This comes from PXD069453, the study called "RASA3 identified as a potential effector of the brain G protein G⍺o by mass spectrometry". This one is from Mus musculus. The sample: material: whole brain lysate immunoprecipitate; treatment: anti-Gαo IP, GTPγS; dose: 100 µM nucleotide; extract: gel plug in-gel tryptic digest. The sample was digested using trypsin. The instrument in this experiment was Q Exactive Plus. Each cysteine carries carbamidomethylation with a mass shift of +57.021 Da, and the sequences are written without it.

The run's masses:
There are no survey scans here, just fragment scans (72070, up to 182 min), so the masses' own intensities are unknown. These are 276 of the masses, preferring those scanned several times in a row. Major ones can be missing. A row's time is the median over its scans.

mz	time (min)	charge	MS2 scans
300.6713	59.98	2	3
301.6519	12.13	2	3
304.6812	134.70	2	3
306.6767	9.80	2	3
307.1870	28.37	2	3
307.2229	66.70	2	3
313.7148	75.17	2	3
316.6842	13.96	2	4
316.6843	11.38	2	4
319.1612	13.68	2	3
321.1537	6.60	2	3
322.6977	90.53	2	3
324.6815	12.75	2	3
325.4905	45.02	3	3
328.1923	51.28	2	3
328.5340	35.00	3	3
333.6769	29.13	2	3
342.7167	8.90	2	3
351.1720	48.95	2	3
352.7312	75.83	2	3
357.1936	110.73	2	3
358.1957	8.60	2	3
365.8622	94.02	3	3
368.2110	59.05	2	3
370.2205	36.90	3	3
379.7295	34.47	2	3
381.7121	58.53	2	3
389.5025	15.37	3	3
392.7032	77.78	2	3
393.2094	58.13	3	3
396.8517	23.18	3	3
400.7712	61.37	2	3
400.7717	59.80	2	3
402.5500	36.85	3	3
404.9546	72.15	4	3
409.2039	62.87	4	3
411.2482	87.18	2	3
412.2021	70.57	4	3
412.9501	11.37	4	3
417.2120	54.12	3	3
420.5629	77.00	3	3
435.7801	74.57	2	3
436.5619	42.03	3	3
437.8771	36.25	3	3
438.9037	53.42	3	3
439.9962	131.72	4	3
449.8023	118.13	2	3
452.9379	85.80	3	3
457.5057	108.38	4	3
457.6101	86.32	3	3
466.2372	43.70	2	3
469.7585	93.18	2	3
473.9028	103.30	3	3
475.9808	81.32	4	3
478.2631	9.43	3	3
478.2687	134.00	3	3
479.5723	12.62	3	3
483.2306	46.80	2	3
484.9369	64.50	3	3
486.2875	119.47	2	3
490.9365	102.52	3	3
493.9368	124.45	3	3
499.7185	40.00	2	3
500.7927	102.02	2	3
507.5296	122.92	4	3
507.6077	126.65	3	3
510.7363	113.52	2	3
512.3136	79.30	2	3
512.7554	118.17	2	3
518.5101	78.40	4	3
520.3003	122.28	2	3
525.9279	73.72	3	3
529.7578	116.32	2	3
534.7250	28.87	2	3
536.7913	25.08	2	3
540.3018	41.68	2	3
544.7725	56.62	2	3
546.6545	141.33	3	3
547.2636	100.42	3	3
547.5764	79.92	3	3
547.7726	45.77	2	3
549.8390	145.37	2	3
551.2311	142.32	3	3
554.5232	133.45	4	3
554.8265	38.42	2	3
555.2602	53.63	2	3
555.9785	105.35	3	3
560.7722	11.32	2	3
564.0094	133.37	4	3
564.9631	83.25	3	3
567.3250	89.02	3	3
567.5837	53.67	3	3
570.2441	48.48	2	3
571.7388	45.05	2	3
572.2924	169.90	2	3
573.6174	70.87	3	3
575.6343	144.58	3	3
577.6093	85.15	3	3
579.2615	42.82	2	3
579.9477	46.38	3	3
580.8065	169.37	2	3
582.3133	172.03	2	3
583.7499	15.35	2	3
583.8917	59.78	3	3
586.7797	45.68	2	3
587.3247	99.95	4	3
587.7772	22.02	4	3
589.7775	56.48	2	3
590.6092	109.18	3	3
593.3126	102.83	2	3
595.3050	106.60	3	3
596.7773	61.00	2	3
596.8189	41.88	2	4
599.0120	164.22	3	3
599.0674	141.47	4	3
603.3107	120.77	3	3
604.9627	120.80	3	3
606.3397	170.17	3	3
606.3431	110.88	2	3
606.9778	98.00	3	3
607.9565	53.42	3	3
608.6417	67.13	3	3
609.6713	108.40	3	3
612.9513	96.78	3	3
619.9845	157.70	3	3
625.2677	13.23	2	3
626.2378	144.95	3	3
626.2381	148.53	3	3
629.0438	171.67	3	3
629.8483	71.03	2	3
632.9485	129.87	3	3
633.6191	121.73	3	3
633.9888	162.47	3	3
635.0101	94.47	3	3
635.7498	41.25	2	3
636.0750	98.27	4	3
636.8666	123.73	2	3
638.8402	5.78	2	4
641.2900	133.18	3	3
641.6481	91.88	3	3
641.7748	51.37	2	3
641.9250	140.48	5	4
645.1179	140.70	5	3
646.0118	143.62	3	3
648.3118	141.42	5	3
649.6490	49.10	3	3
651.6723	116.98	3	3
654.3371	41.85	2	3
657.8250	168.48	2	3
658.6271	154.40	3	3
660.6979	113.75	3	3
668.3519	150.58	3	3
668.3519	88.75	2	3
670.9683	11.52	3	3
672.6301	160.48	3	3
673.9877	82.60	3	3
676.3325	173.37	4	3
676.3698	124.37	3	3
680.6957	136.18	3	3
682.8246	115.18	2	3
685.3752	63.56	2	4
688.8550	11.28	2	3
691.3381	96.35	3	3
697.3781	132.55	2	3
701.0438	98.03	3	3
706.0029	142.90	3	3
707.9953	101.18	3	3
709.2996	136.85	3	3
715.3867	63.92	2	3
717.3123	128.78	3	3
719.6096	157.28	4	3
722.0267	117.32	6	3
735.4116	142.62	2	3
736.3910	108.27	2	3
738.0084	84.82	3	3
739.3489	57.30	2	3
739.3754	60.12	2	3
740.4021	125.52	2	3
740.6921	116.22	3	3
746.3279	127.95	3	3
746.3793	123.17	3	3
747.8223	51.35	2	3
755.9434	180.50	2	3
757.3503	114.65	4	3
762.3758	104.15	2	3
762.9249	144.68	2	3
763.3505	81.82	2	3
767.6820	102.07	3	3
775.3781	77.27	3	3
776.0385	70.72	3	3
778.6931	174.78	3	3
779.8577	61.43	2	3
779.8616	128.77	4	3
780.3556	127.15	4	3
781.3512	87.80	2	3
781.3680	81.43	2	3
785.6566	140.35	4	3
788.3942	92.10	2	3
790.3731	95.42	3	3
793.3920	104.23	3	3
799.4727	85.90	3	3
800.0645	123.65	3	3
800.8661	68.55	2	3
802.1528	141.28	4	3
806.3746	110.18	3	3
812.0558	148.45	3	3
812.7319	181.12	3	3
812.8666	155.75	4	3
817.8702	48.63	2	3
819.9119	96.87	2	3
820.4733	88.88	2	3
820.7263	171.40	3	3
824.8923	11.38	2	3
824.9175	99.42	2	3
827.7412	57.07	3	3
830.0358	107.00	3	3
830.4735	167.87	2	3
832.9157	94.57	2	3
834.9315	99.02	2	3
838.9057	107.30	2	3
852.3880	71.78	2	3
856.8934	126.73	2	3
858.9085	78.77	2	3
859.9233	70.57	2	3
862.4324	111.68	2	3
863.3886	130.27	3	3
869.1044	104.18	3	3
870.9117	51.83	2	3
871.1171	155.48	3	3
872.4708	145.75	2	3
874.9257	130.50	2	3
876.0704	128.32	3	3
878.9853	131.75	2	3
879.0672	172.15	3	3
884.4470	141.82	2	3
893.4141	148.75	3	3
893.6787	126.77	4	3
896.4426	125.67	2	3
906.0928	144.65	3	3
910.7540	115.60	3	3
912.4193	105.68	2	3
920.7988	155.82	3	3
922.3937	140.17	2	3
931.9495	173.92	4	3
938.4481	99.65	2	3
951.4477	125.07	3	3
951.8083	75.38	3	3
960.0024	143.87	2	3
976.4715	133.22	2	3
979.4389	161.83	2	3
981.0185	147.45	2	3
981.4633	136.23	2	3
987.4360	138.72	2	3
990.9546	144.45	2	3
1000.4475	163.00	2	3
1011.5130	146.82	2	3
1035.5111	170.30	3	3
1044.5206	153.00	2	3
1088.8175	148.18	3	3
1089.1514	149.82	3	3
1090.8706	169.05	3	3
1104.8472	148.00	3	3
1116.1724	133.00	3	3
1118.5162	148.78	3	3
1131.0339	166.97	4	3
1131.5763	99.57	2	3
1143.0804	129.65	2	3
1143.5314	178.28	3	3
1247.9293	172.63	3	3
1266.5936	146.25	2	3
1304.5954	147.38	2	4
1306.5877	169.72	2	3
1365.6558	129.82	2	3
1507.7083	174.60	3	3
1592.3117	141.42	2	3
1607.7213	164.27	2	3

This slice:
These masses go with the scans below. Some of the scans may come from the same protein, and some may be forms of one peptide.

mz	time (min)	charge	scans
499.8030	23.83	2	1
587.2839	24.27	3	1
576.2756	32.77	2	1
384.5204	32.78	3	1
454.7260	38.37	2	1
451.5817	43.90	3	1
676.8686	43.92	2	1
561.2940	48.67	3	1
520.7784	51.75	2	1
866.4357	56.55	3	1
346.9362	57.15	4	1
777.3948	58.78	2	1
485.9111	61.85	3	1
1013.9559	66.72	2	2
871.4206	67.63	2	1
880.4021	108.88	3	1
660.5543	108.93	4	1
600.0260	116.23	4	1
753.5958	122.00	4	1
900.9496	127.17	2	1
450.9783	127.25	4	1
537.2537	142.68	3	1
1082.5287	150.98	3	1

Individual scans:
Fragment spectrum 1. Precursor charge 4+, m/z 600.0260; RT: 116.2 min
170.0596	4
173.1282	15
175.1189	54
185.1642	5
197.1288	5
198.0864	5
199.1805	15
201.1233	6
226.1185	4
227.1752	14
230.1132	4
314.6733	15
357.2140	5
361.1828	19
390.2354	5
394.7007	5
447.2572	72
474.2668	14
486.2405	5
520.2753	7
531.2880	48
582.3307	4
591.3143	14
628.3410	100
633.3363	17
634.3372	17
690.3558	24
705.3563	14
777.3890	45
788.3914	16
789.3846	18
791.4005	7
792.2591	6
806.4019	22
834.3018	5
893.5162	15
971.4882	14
Peak labels: no ion series assigned
Peptide candidates: no confident match

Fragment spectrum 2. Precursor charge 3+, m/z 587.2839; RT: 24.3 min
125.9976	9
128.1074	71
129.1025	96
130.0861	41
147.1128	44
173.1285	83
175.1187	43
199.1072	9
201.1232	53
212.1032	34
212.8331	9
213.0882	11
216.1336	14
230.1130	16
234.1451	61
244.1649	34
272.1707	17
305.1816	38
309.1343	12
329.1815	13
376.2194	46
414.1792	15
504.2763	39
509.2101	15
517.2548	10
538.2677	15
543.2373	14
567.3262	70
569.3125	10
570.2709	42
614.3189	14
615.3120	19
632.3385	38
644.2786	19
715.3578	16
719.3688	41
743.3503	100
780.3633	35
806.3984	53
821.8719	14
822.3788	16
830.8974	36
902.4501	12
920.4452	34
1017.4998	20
Peak labels: y1+ (147.1128), y2+ (234.1451), y3+ (305.1816), y4+ (376.2194), y5+ (504.2763), y6+ (632.3385), y7+ (719.3688), y8+ (806.3984), y9+ (920.4452), y10+ (1017.4998), y14++ (780.3633), y15++ (830.8974), b2+ (201.1232), b4+ (517.2548), b6+ (743.3503), y1-H2O+ (129.1025), y1-NH3+ (130.0861), y2-H2O+ (216.1336), y6-NH3+ (615.3120), a2+ (173.1285), a6+ (715.3578), internal PN (212.1032), internal AAS (230.1130), internal CRPE (543.2373)
Peptide candidates:
* VTCRPEPNSSQQAASK (0.99)
Protein: Adenomatous polyposis coli protein (Apc, Q61315)

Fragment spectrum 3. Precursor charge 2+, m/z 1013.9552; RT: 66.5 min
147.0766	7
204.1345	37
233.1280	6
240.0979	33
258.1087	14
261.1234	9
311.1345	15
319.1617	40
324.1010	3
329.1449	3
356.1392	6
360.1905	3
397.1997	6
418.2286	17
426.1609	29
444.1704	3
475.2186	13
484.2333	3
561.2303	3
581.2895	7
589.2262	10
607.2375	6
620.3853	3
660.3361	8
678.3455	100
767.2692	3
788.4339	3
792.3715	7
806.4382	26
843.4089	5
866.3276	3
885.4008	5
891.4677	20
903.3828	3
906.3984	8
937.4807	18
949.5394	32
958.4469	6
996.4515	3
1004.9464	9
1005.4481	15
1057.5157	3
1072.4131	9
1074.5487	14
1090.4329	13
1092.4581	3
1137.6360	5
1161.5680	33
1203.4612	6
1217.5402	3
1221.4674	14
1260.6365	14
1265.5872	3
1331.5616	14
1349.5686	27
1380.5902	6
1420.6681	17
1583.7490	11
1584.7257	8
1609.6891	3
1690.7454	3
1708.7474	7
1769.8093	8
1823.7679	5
Peak labels: y2+ (204.1345), y3+ (319.1617), y4+ (418.2286), y5+ (581.2895), y6+ (678.3455), y7+ (806.4382), y8+ (937.4807), y9+ (1074.5487), y10+ (1161.5680), y11+ (1260.6365), y12+ (1420.6681), y13+ (1583.7490), y13++ (792.3715), y15+ (1769.8093), y15++ (885.4008), b2+ (258.1087), b3+ (329.1449), b4+ (444.1704), b5+ (607.2375), b6+ (767.2692), b7+ (866.3276), b9+ (1090.4329), b10+ (1221.4674), b11+ (1349.5686), b13+ (1609.6891), b14+ (1708.7474), b15+ (1823.7679), y6-H2O+ (660.3361), y7-H2O+ (788.4339), y9-NH3+ (1057.5157), b2-H2O+ (240.0979), b3-H2O+ (311.1345), b4-H2O+ (426.1609), b5-H2O+ (589.2262), b9-H2O+ (1072.4131), b10-H2O+ (1203.4612), b11-H2O+ (1331.5616), b14-H2O+ (1690.7454), b15-H2O++ (903.3828), precursor-H2O++ (1004.9464), precursor-NH3++ (1005.4481), internal PY-CO (233.1280), internal PY (261.1234), internal YC (324.1010), internal SHM (356.1392), internal PYV (360.1905), internal HMK (397.1997), internal PYVD (475.2186), internal SHMK (484.2333)
Peptide candidates:
* EQADYCVSHMKPYVDGK (0.99)
Protein: Spectrin alpha chain, non-erythrocytic 1 (Sptan1, P16546)

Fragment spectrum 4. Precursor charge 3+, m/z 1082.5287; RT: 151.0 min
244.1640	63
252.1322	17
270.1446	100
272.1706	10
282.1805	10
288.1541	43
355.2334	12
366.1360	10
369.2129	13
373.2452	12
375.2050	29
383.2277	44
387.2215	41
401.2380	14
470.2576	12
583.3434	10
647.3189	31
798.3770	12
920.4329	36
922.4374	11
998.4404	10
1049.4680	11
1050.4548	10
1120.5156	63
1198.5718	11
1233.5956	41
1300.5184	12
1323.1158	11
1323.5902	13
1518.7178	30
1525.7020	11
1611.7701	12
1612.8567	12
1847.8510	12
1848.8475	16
Peak labels: y2+ (244.1640), y3+ (375.2050), y6+ (647.3189), y8+ (920.4329), y9+ (1049.4680), y10+ (1120.5156), y11+ (1233.5956), y14+ (1518.7178), y17+ (1847.8510), y24++ (1323.1158), b3+ (288.1541), b4+ (401.2380), b3-H2O+ (270.1446), b4-H2O+ (383.2277), b6-H2O+ (583.3434), a4+ (373.2452), internal SSIV (387.2215), y17+ 13C (1848.8475)
Peptide candidates:
* ISSIVTPDLDDNKAEEGDILAECINSAMPK (0.90)
Protein: Adenomatous polyposis coli protein (Apc, Q61315)

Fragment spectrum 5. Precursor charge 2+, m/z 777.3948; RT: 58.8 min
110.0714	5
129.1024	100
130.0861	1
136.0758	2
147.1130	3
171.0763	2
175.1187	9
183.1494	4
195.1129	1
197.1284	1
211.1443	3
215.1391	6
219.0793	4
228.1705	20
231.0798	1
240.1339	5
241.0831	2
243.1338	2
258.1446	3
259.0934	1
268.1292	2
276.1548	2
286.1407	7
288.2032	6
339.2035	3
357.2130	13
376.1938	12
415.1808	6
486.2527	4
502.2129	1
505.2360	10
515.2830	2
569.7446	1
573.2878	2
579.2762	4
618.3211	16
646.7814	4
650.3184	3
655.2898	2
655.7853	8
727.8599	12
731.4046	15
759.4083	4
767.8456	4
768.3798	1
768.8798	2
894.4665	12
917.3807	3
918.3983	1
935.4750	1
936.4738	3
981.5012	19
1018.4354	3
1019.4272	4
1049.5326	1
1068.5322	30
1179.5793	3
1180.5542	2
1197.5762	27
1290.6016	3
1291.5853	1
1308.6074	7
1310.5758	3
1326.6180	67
Peak labels: y1+ (175.1187), y3+ (376.1938), y4+ (505.2360), y5+ (618.3211), y6+ (731.4046), y7+ (894.4665), y8+ (981.5012), y9+ (1068.5322), y10+ (1197.5762), y11+ (1326.6180), y12++ (727.8599), b2+ (228.1705), b3+ (357.2130), b4+ (486.2527), b5+ (573.2878), b8+ (936.4738), y10-NH3+ (1180.5542), y11-H2O+ (1308.6074), b2-NH3+ (211.1443), b3-H2O+ (339.2035), precursor-NH3++ (768.8798), internal LE-CO (215.1391), internal KE-H2O (240.1339), internal EE-H2O (241.0831), internal LE (243.1338), internal KE (258.1446), internal EE (259.0934), Imm-Y (136.0758)
Peptide candidates:
* VKEESSYLLESNR (0.99)
Protein: Protein RUFY3 (Rufy3, Q9D394)

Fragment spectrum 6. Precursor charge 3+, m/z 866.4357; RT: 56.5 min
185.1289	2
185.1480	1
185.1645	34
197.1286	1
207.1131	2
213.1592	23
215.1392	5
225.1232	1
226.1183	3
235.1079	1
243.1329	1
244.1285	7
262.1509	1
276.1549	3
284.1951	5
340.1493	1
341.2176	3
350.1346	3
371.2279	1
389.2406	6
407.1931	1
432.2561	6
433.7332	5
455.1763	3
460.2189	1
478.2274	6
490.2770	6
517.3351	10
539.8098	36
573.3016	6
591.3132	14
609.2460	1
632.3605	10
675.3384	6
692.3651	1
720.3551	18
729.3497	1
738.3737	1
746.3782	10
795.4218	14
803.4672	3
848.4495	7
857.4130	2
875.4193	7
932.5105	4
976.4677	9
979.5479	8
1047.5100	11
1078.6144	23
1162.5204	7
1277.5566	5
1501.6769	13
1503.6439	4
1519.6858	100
Peak labels: y2+ (276.1549), y3+ (389.2406), y6+ (795.4218), y7++ (433.7332), y8+ (979.5479), y8++ (490.2770), b2+ (243.1329), y3-H2O+ (371.2279), y7-H2O+ (848.4495), y17-H2O++ (1047.5100), b2-H2O+ (225.1232), b14-NH3++ (857.4130), a2+ (215.1392)
Peptide candidates:
* ELELQISMRQEMELAMKM[+15.9949]LEK isolated at M+1 (0.45)
* ELELQISMRQEMELAM[+15.9949]KMLEK isolated at M+1 (0.25)
* another sequence or form (0.30)
Protein: Protein RUFY3 (Rufy3, Q9D394), if the peptide is right

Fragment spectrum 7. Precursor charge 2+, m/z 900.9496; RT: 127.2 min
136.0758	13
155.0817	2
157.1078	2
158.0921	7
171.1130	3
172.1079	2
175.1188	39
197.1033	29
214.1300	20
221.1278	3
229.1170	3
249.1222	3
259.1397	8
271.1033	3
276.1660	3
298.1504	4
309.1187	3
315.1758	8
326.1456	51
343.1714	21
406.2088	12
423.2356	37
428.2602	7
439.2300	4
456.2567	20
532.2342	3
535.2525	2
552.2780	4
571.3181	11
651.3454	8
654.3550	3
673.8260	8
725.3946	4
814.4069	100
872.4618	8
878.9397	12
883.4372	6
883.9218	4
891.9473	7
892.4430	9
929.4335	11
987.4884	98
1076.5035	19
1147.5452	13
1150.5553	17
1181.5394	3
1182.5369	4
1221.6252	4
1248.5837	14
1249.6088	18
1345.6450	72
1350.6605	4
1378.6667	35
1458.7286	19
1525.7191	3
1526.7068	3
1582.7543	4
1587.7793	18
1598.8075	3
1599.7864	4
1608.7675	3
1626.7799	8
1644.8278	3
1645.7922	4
Peak labels: y1+ (175.1188), y2+ (276.1660), y3+ (423.2356), y4+ (552.2780), y5+ (651.3454), y6+ (814.4069), y7+ (929.4335), y8+ (1076.5035), y9+ (1147.5452), y10+ (1248.5837), y11+ (1345.6450), y12+ (1458.7286), y13+ (1587.7793), b2+ (214.1300), b3+ (343.1714), b4+ (456.2567), b6+ (654.3550), b7+ (725.3946), b8+ (872.4618), b9+ (987.4884), b10+ (1150.5553), b11+ (1249.6088), b12+ (1378.6667), b13+ (1525.7191), b14+ (1626.7799), y1-H2O+ (157.1078), y1-NH3+ (158.0921), y2-NH3+ (259.1397), y3-NH3+ (406.2088), y4-NH3+ (535.2525), b2-NH3+ (197.1033), b3-NH3+ (326.1456), b4-NH3+ (439.2300), b14-H2O+ (1608.7675), a3+ (315.1758), a4+ (428.2602), a11+ (1221.6252), a12+ (1350.6605), precursor-H2O++ (891.9473), precursor-NH3++ (892.4430), internal FT-CO (221.1278), internal VE (229.1170), internal FT (249.1222), Imm-Y (136.0758)
Peptide candidates:
* GRELPTAFDYVEFTR (0.99)
Protein: Spectrin alpha chain, non-erythrocytic 1 (Sptan1, P16546)

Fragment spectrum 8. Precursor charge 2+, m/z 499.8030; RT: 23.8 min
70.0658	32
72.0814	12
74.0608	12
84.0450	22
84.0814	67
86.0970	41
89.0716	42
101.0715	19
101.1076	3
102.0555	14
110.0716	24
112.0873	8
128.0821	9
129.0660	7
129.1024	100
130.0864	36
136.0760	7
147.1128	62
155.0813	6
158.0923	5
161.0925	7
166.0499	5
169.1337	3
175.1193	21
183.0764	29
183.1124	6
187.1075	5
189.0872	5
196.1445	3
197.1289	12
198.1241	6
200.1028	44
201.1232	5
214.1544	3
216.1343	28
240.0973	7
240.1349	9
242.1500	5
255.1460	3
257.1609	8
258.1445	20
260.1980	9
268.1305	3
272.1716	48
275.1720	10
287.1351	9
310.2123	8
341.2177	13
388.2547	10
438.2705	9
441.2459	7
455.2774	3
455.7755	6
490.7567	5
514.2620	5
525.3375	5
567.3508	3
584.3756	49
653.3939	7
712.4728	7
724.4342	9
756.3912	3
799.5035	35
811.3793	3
Peak labels: y1+ (147.1128), y2+ (275.1720), y3+ (388.2547), y5+ (584.3756), y6+ (712.4728), y7+ (799.5035), b2+ (200.1028), b3+ (287.1351), b7+ (724.4342), y1-H2O+ (129.1024), y1-NH3+ (130.0864), y2-H2O+ (257.1609), y2-NH3+ (258.1445), y5-NH3+ (567.3508), y8-H2O++ (455.2774), y8-NH3++ (455.7755), b2-NH3+ (183.0764), internal PV-CO (169.1337), internal PV (197.1289), internal SK-H2O (198.1241), internal LQ-CO (214.1544), internal SK (216.1343), internal LQ (242.1500), internal PVL (310.2123), internal VLQ (341.2177), internal PVLQ (438.2705), internal QSKP (441.2459), Imm-P (70.0658), Imm-V (72.0814), Imm-Q-NH3 (84.0450), Imm-K-NH3 (84.0814), Imm-L/I (86.0970), Imm-Q (101.0715), Imm-K (101.1076)
Peptide candidates:
* AQSKPVLQK (0.99)
Protein: Adenomatous polyposis coli protein (Apc, Q61315)

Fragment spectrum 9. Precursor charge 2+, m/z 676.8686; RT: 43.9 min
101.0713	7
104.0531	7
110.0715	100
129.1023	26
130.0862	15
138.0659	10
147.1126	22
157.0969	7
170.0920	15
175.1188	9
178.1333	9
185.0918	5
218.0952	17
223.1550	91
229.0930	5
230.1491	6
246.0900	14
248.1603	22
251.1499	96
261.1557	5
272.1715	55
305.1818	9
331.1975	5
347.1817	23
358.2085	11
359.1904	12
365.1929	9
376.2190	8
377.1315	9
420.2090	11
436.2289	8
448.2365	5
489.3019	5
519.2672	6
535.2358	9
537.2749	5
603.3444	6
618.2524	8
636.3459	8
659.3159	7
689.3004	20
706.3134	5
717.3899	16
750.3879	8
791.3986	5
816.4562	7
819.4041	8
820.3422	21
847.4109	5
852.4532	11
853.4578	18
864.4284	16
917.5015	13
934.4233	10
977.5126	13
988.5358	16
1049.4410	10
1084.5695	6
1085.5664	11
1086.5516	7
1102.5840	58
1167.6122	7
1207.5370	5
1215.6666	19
Peak labels: y1+ (147.1126), y2+ (248.1603), y3+ (376.2190), y4+ (489.3019), y5+ (603.3444), y6+ (717.3899), y7+ (816.4562), y8+ (917.5015), y9+ (988.5358), y10+ (1102.5840), y11+ (1215.6666), b2+ (251.1499), b3+ (365.1929), b4+ (436.2289), b5+ (537.2749), b6+ (636.3459), b7+ (750.3879), b8+ (864.4284), b9+ (977.5126), y1-H2O+ (129.1023), y1-NH3+ (130.0862), y2-H2O+ (230.1491), y3-H2O+ (358.2085), y3-NH3+ (359.1904), y10-H2O+ (1084.5695), y10-NH3+ (1085.5664), b3-H2O+ (347.1817), b5-H2O+ (519.2672), b8-NH3+ (847.4109), a2+ (223.1550), internal NN (229.0930), Imm-Q (101.0713), Imm-H (110.0715)
Peptide candidates:
* HLNATVNNLQTK (0.99)
Protein: Protein RUFY3 (Rufy3, Q9D394)

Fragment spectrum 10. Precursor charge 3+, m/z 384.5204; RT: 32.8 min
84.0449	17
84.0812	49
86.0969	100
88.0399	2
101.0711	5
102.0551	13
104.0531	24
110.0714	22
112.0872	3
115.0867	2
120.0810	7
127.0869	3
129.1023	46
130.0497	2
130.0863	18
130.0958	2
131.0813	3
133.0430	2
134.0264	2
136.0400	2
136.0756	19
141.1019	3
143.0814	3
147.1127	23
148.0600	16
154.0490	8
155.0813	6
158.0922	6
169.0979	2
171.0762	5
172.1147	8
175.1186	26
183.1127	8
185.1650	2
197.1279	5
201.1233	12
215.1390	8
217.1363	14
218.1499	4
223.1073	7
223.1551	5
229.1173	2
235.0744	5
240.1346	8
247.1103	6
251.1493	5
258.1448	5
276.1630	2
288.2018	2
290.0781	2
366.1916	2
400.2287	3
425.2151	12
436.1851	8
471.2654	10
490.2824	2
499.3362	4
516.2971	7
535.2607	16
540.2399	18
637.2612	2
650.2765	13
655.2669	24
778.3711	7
Peak labels: y1+ (147.1127), y3+ (436.1851), y4+ (535.2607), y5+ (650.2765), y6+ (778.3711), y1-H2O+ (129.1023), y1-NH3+ (130.0863), y2-H2O+ (258.1448), a2+ (217.1363), Imm-E-H2O (84.0449), Imm-K-NH3 (84.0812), Imm-L/I (86.0969), Imm-D (88.0399), Imm-E (102.0551), Imm-M (104.0531), Imm-C(cam) (133.0430)
Peptide candidates:
* MLEKDVCEK (0.99)
Protein: Protein RUFY3 (Rufy3, Q9D394)

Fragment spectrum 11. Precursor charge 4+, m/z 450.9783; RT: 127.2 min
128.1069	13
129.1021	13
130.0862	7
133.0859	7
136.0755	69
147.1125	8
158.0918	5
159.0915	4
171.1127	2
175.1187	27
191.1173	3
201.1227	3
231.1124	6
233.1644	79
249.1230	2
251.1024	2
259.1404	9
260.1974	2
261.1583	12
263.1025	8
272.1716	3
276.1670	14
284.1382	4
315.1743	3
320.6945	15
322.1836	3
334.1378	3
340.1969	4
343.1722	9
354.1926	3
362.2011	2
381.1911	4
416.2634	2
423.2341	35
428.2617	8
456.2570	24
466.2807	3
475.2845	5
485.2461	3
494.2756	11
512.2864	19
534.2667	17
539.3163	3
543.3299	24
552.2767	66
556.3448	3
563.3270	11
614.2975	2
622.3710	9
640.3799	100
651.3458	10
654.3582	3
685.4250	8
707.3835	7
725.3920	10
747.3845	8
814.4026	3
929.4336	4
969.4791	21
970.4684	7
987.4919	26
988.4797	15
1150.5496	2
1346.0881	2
Same neutral mass as scan 7, at another charge and at about the same time. Recurring here: that scan's b10+, y1+, y2+, y3+, y4+, y5+, y6+ and y7+.
Peak labels: y1+ (175.1187), y2+ (276.1670), y3+ (423.2341), y4+ (552.2767), y5+ (651.3458), y6+ (814.4026), y7+ (929.4336), b3+ (343.1722), b4+ (456.2570), b6+ (654.3582), b7+ (725.3920), b9+ (987.4919), b10+ (1150.5496), y1-NH3+ (158.0918), y2-NH3+ (259.1404), y4-H2O+ (534.2667), b7-H2O+ (707.3835), b7-H2O++ (354.1926), b9-H2O+ (969.4791), b9-NH3+ (970.4684), b9-H2O++ (485.2461), a3+ (315.1743), a4+ (428.2617), internal FT-H2O (231.1124), internal FT (249.1230), internal FD (263.1025), internal AFD (334.1378), Imm-Y (136.0755)
Peptide candidates:
* GRELPTAFDYVEFTR (0.99)
Protein: Spectrin alpha chain, non-erythrocytic 1 (Sptan1, P16546)

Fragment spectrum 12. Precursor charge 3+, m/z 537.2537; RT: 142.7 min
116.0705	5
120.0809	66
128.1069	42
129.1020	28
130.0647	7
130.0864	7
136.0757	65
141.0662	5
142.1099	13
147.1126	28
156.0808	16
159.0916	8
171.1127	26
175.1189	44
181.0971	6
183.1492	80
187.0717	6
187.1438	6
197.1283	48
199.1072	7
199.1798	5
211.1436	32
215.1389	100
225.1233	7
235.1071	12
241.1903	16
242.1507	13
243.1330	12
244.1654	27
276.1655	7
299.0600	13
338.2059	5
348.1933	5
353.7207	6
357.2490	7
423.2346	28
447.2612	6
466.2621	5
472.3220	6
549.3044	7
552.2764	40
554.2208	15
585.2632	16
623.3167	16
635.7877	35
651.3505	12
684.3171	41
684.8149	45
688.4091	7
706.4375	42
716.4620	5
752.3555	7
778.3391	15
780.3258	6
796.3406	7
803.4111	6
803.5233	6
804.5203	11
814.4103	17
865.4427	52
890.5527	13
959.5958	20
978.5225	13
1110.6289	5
Relative to scan 11, this peptide measures about 191.14 Da lighter. Shared peaks include scan 11's y1+, y2+, y3+, y4+, y5+ and y6+. Shifted by that mass: that scan's b9+ to 796.3406 (b7+ here).
Peak labels: y1+ (175.1189), y2+ (276.1655), y3+ (423.2346), y4+ (552.2764), y5+ (651.3505), y6+ (814.4103), y9++ (585.2632), y10++ (635.7877), y11++ (684.3171), b2+ (243.1330), b7+ (796.3406), b2-H2O+ (225.1233), b7-H2O+ (778.3391), a2+ (215.1389), internal PTAFD[+21.9819] (554.2208), Imm-F (120.0809), Imm-Y (136.0757), y11++ 13C (684.8149)
Peptide candidates:
* ELPTAFDYVEFTR with a sodium ion in place of a proton (+21.982 Da) (unlocalised) (0.90)
Protein: Spectrin alpha chain, non-erythrocytic 1 (Sptan1, P16546)

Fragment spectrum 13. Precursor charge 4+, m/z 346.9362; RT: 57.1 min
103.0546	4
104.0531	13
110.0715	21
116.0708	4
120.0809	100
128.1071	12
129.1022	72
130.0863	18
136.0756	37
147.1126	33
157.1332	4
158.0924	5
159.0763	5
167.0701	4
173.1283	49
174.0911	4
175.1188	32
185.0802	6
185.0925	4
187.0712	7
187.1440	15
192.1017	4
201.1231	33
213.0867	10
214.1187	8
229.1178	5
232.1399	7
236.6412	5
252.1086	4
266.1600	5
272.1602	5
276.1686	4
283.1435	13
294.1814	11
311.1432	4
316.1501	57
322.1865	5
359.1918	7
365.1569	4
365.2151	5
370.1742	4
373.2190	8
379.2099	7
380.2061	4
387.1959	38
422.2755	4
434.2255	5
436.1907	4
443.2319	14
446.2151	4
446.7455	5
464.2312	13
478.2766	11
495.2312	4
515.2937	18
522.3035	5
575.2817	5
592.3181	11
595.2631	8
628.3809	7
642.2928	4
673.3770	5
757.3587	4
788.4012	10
Peak labels: y1+ (147.1126), y2+ (294.1814), y3+ (422.2755), y5+ (673.3770), y6+ (788.4012), y7++ (443.2319), b2+ (201.1231), b3+ (316.1501), y1-H2O+ (129.1022), y1-NH3+ (130.0863), y2-H2O+ (276.1686), y7-H2O++ (434.2255), a2+ (173.1283), internal DA-CO (159.0763), internal PD-CO (185.0925), internal DA (187.0712), internal PD (213.0867), internal LD (229.1178), internal NH (252.1086), internal HK (266.1600), internal NHK (380.2061), internal DNHK (495.2312), Imm-H (110.0715), Imm-F (120.0809)
Peptide candidates:
* SLDAIPDNHKFK (0.99)
Protein: F-actin-capping protein subunit beta (Capzb, P47757)

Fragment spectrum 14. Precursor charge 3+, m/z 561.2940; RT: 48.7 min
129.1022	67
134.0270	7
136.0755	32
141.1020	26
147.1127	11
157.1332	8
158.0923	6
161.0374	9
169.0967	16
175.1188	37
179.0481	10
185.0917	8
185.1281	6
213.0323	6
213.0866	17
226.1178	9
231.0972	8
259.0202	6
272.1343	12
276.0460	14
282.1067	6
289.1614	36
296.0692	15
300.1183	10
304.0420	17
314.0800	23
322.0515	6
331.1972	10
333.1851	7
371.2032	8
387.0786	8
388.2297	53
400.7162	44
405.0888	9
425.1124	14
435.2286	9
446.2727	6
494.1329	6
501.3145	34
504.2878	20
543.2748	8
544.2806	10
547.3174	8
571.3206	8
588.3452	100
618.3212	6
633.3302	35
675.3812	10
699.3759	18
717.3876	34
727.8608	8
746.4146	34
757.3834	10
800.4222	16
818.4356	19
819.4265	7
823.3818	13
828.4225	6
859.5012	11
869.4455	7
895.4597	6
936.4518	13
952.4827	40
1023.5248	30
Compared with scan 5, the neutral mass is about 128.09 Da heavier. Moved by the same mass: scan 5's y3+ to 504.2878 (y4+ here), y4+ to 633.3302 (y5+ here), y5+ to 746.4146 (y6+ here), y6+ to 859.5012 (y7+ here).
Peak labels: y1+ (147.1127), y4+ (504.2878), y5+ (633.3302), y6+ (746.4146), y7+ (859.5012), y12++ (727.8608), b7+ (823.3818), y1-H2O+ (129.1022), Imm-Y (136.0755)
Peptide candidates:
* VKEESSYLLESNRK (0.90)
Protein: Protein RUFY3 (Rufy3, Q9D394)

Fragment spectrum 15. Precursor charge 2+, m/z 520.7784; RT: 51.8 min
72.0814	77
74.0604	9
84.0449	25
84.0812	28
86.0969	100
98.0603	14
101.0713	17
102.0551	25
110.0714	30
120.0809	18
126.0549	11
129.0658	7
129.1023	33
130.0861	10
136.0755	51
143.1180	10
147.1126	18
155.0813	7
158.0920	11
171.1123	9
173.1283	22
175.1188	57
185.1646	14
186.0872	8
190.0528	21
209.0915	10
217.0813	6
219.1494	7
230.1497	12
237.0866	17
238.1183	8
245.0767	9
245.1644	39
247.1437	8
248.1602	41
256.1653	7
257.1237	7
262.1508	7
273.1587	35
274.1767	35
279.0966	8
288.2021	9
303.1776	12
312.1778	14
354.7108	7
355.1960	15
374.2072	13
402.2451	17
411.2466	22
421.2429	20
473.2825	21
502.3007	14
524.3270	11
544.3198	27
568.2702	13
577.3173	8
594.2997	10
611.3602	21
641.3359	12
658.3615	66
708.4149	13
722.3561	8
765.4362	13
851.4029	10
Peak labels: y1+ (175.1188), y2+ (303.1776), y3+ (402.2451), y4+ (473.2825), y5+ (544.3198), y6+ (658.3615), b6+ (568.2702), y1-NH3+ (158.0920), y6-NH3+ (641.3359), a1+ (84.0449), internal NAA (257.1237), Imm-V (72.0814), Imm-T (74.0604), Imm-Q (101.0713)
Peptide candidates:
* [-17.0265]-QTAVNAAVQR (0.99)
Protein: Adenomatous polyposis coli protein (Apc, Q61315)

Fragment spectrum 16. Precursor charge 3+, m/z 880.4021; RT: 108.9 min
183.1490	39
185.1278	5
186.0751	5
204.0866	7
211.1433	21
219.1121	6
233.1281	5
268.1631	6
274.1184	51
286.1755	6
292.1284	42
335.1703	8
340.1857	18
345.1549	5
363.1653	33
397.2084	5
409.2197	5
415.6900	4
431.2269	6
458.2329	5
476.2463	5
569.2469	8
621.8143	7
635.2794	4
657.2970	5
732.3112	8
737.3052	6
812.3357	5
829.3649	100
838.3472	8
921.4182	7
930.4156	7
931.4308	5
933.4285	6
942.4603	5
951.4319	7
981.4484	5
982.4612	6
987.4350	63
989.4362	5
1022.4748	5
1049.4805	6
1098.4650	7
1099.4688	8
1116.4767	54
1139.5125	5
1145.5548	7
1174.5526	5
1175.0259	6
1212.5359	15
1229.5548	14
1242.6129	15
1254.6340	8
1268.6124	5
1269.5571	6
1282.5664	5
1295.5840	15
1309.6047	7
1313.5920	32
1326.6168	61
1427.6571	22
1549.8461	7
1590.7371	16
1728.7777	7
Peak labels: y3+ (409.2197), y4+ (569.2469), y5+ (732.3112), y6+ (829.3649), y7+ (930.4156), y8+ (987.4350), y9+ (1116.4767), y10+ (1229.5548), y11+ (1326.6168), y12+ (1427.6571), y13+ (1590.7371), y16++ (981.4484), y20++ (1174.5526), b3+ (292.1284), b4+ (363.1653), b5+ (476.2463), b10+ (1049.4805), b11+ (1212.5359), b12+ (1313.5920), b12++ (657.2970), y6-NH3+ (812.3357), y9-H2O+ (1098.4650), y11-NH3+ (1309.6047), y22-H2O++ (1282.5664), b3-H2O+ (274.1184), b4-H2O+ (345.1549), b5-H2O+ (458.2329), b12-H2O+ (1295.5840), a4+ (335.1703), internal PI-CO (183.1490), internal AL (185.1278), internal PI (211.1433), internal FA (219.1121), internal PIE (340.1857), internal PIEG (397.2084), y9-H2O+ 13C (1099.4688)
Peptide candidates:
* GSFALDSPHHYTPIEGTPYCFSR (0.99)
Protein: a variant or close relative of Adenomatous polyposis coli protein (Apc, Q61315)

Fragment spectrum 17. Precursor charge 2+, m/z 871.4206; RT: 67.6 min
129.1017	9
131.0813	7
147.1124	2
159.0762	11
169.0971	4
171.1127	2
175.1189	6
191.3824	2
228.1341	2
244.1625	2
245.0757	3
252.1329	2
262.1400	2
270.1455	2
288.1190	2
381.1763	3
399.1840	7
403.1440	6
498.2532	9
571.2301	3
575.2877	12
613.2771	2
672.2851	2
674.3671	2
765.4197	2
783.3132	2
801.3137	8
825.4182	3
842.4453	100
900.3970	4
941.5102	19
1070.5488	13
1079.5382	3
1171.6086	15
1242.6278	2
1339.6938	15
Peak labels: y1+ (175.1189), y5+ (575.2877), y6+ (674.3671), y8+ (842.4453), y9+ (941.5102), y10+ (1070.5488), y11+ (1171.6086), y12+ (1242.6278), y13+ (1339.6938), b2+ (159.0762), b3+ (288.1190), b4+ (403.1440), b6+ (571.2301), b7+ (672.2851), b8+ (801.3137), b9+ (900.3970), y8-NH3+ (825.4182), b8-H2O+ (783.3132), a2+ (131.0813), internal PA (169.0971), internal AV (171.1127), internal ED (245.0757), internal PAT-H2O (252.1329), internal PAT (270.1455), internal PATE (399.1840), internal PATEV (498.2532)
Peptide candidates:
* SAEDPATEVPAVSQNAR (0.99)
Protein: Adenomatous polyposis coli protein (Apc, Q61315)

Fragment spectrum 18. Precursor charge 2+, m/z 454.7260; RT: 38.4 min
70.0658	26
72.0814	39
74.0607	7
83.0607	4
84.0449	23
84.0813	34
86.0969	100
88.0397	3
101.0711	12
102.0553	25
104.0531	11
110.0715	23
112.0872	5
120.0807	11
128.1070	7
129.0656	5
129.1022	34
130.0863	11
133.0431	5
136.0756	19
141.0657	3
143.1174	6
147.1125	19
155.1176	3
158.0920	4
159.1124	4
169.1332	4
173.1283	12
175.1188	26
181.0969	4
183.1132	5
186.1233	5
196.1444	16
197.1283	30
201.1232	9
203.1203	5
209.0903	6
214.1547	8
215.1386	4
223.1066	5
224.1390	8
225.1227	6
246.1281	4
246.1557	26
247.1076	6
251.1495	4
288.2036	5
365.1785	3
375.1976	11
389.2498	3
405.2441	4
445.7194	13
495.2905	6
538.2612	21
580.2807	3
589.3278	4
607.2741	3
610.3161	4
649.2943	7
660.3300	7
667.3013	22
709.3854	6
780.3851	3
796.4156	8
Peak labels: y1+ (175.1188), y2+ (246.1557), y3+ (375.1976), y4+ (538.2612), y5+ (667.3013), y6+ (780.3851), y1-NH3+ (158.0920), y5-H2O+ (649.2943), b2-H2O+ (224.1390), b2-NH3+ (225.1227), a1+ (101.0711), a2+ (214.1547), precursor-H2O++ (445.7194), Imm-E-H2O (84.0449), Imm-L/I (86.0969), Imm-E (102.0553), Imm-R-NH3 (112.0872), Imm-Y (136.0756)
Peptide candidates:
* QLEYEAR (0.99)
Protein: Adenomatous polyposis coli protein (Apc, Q61315)
Probably co-isolated: LSVDYGKK, charge 2, m/z 455.26; its peaks: y1+ (147.1125), b2+ (201.1232), y4+ (495.2905), y5+ (610.3161), y6+ (709.3854), y7+ (796.4156)

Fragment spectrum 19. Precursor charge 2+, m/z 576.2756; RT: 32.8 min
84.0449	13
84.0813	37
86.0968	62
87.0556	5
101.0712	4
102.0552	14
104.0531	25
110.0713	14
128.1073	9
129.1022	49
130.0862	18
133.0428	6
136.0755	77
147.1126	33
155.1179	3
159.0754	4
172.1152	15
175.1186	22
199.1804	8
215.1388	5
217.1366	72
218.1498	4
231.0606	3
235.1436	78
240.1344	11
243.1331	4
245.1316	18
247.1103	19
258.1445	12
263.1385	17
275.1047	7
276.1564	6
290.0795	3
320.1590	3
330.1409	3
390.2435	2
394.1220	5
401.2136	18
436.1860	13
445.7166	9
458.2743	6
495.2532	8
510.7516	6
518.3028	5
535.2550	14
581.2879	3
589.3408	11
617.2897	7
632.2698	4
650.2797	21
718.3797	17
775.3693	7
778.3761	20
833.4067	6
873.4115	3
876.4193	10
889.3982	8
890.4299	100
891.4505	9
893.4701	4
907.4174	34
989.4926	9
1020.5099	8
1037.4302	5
Same neutral mass as scan 10, in a different charge state and at about the same time. The peaks in common include that scan's y1+, y3+, y4+, y5+ and y6+.
Peak labels: y1+ (147.1126), y2+ (276.1564), y3+ (436.1860), y4+ (535.2550), y5+ (650.2797), y6+ (778.3761), y7+ (907.4174), y8+ (1020.5099), y8++ (510.7516), b2+ (245.1316), b5+ (617.2897), y1-H2O+ (129.1022), y1-NH3+ (130.0862), y2-H2O+ (258.1445), y5-H2O+ (632.2698), y7-H2O+ (889.3982), a2+ (217.1366), Imm-E-H2O (84.0449), Imm-K-NH3 (84.0813), Imm-L/I (86.0968), Imm-E (102.0552), Imm-M (104.0531), Imm-C(cam) (133.0428)
Peptide candidates:
* MLEKDVCEK (0.99)
Protein: Protein RUFY3 (Rufy3, Q9D394)

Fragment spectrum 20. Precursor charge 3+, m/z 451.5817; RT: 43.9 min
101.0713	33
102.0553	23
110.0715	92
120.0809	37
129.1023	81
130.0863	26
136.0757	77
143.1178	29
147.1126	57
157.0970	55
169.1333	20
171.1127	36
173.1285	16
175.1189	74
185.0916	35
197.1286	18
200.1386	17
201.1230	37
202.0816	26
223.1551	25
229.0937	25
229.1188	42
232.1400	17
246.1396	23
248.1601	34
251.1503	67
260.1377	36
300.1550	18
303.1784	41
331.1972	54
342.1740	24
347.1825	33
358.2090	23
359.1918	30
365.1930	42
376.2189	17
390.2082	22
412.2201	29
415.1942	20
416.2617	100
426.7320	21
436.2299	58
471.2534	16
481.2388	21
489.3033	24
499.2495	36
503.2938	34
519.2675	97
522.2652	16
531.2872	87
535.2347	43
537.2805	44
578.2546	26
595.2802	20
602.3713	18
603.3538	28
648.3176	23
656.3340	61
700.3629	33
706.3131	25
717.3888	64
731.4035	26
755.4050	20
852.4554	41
The same neutral mass as scan 9, in a different charge state and at about the same time. The peaks in common include scan 9's b3+, b4+, b5+, y1+, y2+, y3+, y4+ and y6+.
Peak labels: y1+ (147.1126), y2+ (248.1601), y3+ (376.2189), y4+ (489.3033), y6+ (717.3888), b2+ (251.1503), b3+ (365.1930), b4+ (436.2299), b5+ (537.2805), y1-H2O+ (129.1023), y1-NH3+ (130.0863), y3-H2O+ (358.2090), y6-NH3+ (700.3629), b3-H2O+ (347.1825), b5-H2O+ (519.2675), b5-H2O++ (260.1377), a2+ (223.1551), Imm-Q (101.0713), Imm-H (110.0715)
Peptide candidates:
* HLNATVNNLQTK (0.99)
Protein: Protein RUFY3 (Rufy3, Q9D394)

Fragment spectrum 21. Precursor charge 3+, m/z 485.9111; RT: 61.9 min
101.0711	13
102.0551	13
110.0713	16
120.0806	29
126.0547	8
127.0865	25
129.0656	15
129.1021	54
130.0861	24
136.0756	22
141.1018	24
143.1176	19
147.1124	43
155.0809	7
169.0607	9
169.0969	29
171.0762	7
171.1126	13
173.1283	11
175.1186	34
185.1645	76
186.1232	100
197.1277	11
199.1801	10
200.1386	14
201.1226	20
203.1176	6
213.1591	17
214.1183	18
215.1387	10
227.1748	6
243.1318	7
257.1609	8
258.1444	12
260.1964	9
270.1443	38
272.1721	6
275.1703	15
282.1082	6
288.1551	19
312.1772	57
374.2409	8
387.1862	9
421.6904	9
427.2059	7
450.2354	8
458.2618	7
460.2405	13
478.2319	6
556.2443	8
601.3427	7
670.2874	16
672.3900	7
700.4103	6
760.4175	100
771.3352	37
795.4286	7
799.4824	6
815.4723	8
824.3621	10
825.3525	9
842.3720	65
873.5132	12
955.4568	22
Peak labels: y1+ (175.1186), y2+ (312.1772), y3+ (427.2059), y4+ (556.2443), y5+ (670.2874), y6+ (771.3352), y7+ (842.3720), y7++ (421.6904), y8+ (955.4568), y8++ (478.2319), b2+ (214.1183), y7-H2O+ (824.3621), y7-NH3+ (825.3525), a2+ (186.1232), internal SSL-H2O (270.1443), internal SSL (288.1551), Imm-E (102.0551), Imm-H (110.0713)
Peptide candidates:
* NVSSLIATNEDHR (0.99)
Protein: Adenomatous polyposis coli protein (Apc, Q61315)

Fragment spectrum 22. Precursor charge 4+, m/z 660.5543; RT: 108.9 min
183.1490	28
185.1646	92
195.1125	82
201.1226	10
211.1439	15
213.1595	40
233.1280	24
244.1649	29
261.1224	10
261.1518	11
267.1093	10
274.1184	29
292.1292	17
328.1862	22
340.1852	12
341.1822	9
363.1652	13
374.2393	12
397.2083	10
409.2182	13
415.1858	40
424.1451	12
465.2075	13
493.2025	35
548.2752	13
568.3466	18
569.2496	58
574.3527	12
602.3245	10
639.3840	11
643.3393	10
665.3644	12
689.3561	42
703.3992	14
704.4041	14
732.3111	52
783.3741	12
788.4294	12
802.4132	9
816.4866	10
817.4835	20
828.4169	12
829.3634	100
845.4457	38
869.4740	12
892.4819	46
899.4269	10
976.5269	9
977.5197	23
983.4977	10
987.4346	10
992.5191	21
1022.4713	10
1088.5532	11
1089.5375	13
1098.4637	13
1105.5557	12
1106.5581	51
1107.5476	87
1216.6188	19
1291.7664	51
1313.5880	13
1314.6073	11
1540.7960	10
Same neutral mass as scan 16, in a different charge state and at about the same time. The peaks in common include scan 16's b3+, b4+, b12+, y3+, y4+, y5+, y6+ and y8+.
Peak labels: y3+ (409.2182), y4+ (569.2496), y5+ (732.3111), y6+ (829.3634), y6++ (415.1858), y8+ (987.4346), b3+ (292.1292), b4+ (363.1652), b12+ (1313.5880), y9-H2O+ (1098.4637), b3-H2O+ (274.1184), internal PIE (340.1852), internal PIEG (397.2083)
Peptide candidates:
* GSFALDSPHHYTPIEGTPYCFSR (0.90)
Protein: a variant or close relative of Adenomatous polyposis coli protein (Apc, Q61315)
Probably co-isolated: LVECLETVLNK, charge 2, m/z 659.36; its peaks: b2+ (213.1595), y3+ (374.2393), y5+ (574.3527), y6+ (703.3992), y7+ (816.4866), y9+ (1105.5557)

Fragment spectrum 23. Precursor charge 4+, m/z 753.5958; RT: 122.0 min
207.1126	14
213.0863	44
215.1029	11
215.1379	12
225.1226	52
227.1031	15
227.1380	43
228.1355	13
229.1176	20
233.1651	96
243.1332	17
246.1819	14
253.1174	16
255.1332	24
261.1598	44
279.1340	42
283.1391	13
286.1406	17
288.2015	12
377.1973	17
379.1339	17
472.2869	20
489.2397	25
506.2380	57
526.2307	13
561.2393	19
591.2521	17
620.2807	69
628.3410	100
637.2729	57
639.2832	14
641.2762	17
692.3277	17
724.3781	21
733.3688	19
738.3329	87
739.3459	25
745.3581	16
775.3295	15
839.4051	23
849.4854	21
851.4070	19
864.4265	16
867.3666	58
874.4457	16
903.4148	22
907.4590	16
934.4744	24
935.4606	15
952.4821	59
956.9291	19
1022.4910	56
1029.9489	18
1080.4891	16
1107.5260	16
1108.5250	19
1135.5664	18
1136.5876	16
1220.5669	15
Peak labels: y4+ (489.2397), y5+ (620.2807), y6+ (733.3688), y9+ (1107.5260), y16++ (956.9291), b2+ (243.1332), b2-H2O+ (225.1226), a2+ (215.1379), y9+ 13C (1108.5250)
Peptide candidates:
* ELDDISLTPDPEPTHEDPNYLMANER (0.60)
* another sequence or form (0.40)
Protein: Protein RUFY3 (Rufy3, Q9D394), if the peptide is right

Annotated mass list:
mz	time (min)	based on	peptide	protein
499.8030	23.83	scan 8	AQSKPVLQK	Apc
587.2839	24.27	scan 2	VTCRPEPNSSQQAASK	Apc
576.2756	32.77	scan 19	MLEKDVCEK	Rufy3
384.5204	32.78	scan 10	MLEKDVCEK	Rufy3
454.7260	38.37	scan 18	QLEYEAR	Apc
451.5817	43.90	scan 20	HLNATVNNLQTK	Rufy3
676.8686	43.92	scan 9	HLNATVNNLQTK	Rufy3
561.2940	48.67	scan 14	VKEESSYLLESNRK	Rufy3
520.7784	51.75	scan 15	[-17.0265]-QTAVNAAVQR	Apc
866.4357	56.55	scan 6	ELELQISMRQEMELAMKM[+15.9949]LEK isolated at M+1 (only a guess)	Rufy3, if the peptide is right
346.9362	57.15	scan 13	SLDAIPDNHKFK	Capzb
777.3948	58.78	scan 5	VKEESSYLLESNR	Rufy3
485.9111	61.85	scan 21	NVSSLIATNEDHR	Apc
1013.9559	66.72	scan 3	EQADYCVSHMKPYVDGK	Sptan1
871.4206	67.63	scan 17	SAEDPATEVPAVSQNAR	Apc
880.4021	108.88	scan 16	GSFALDSPHHYTPIEGTPYCFSR	a variant or close relative of Apc
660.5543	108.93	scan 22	GSFALDSPHHYTPIEGTPYCFSR	a variant or close relative of Apc
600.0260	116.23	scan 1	unknown	-
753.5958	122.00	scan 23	ELDDISLTPDPEPTHEDPNYLMANER (uncertain)	Rufy3, if the peptide is right
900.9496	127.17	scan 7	GRELPTAFDYVEFTR	Sptan1
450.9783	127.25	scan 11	GRELPTAFDYVEFTR	Sptan1
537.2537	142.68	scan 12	ELPTAFDYVEFTR with a sodium ion in place of a proton (+21.982 Da) (unlocalised)	Sptan1
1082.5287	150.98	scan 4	ISSIVTPDLDDNKAEEGDILAECINSAMPK	Apc

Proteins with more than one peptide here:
- Scans 2, 4, 8, 15, 16, 17, 18, 21 and 22: 8 peptides of Adenomatous polyposis coli protein (Apc, Q61315) or of its close relatives.
- Scans 3, 7, 11 and 12: 3 peptides of Spectrin alpha chain, non-erythrocytic 1 (Sptan1, P16546). These scans cover residues 2436-2467 of its 2472 residues.
- Scans 5, 9, 10, 14, 19 and 20: 4 peptides of Protein RUFY3 (Rufy3, Q9D394). These scans cover residues 273-284, 316-329 and 379-387 of its 469 residues. Scans 6 and 23 may belong here too.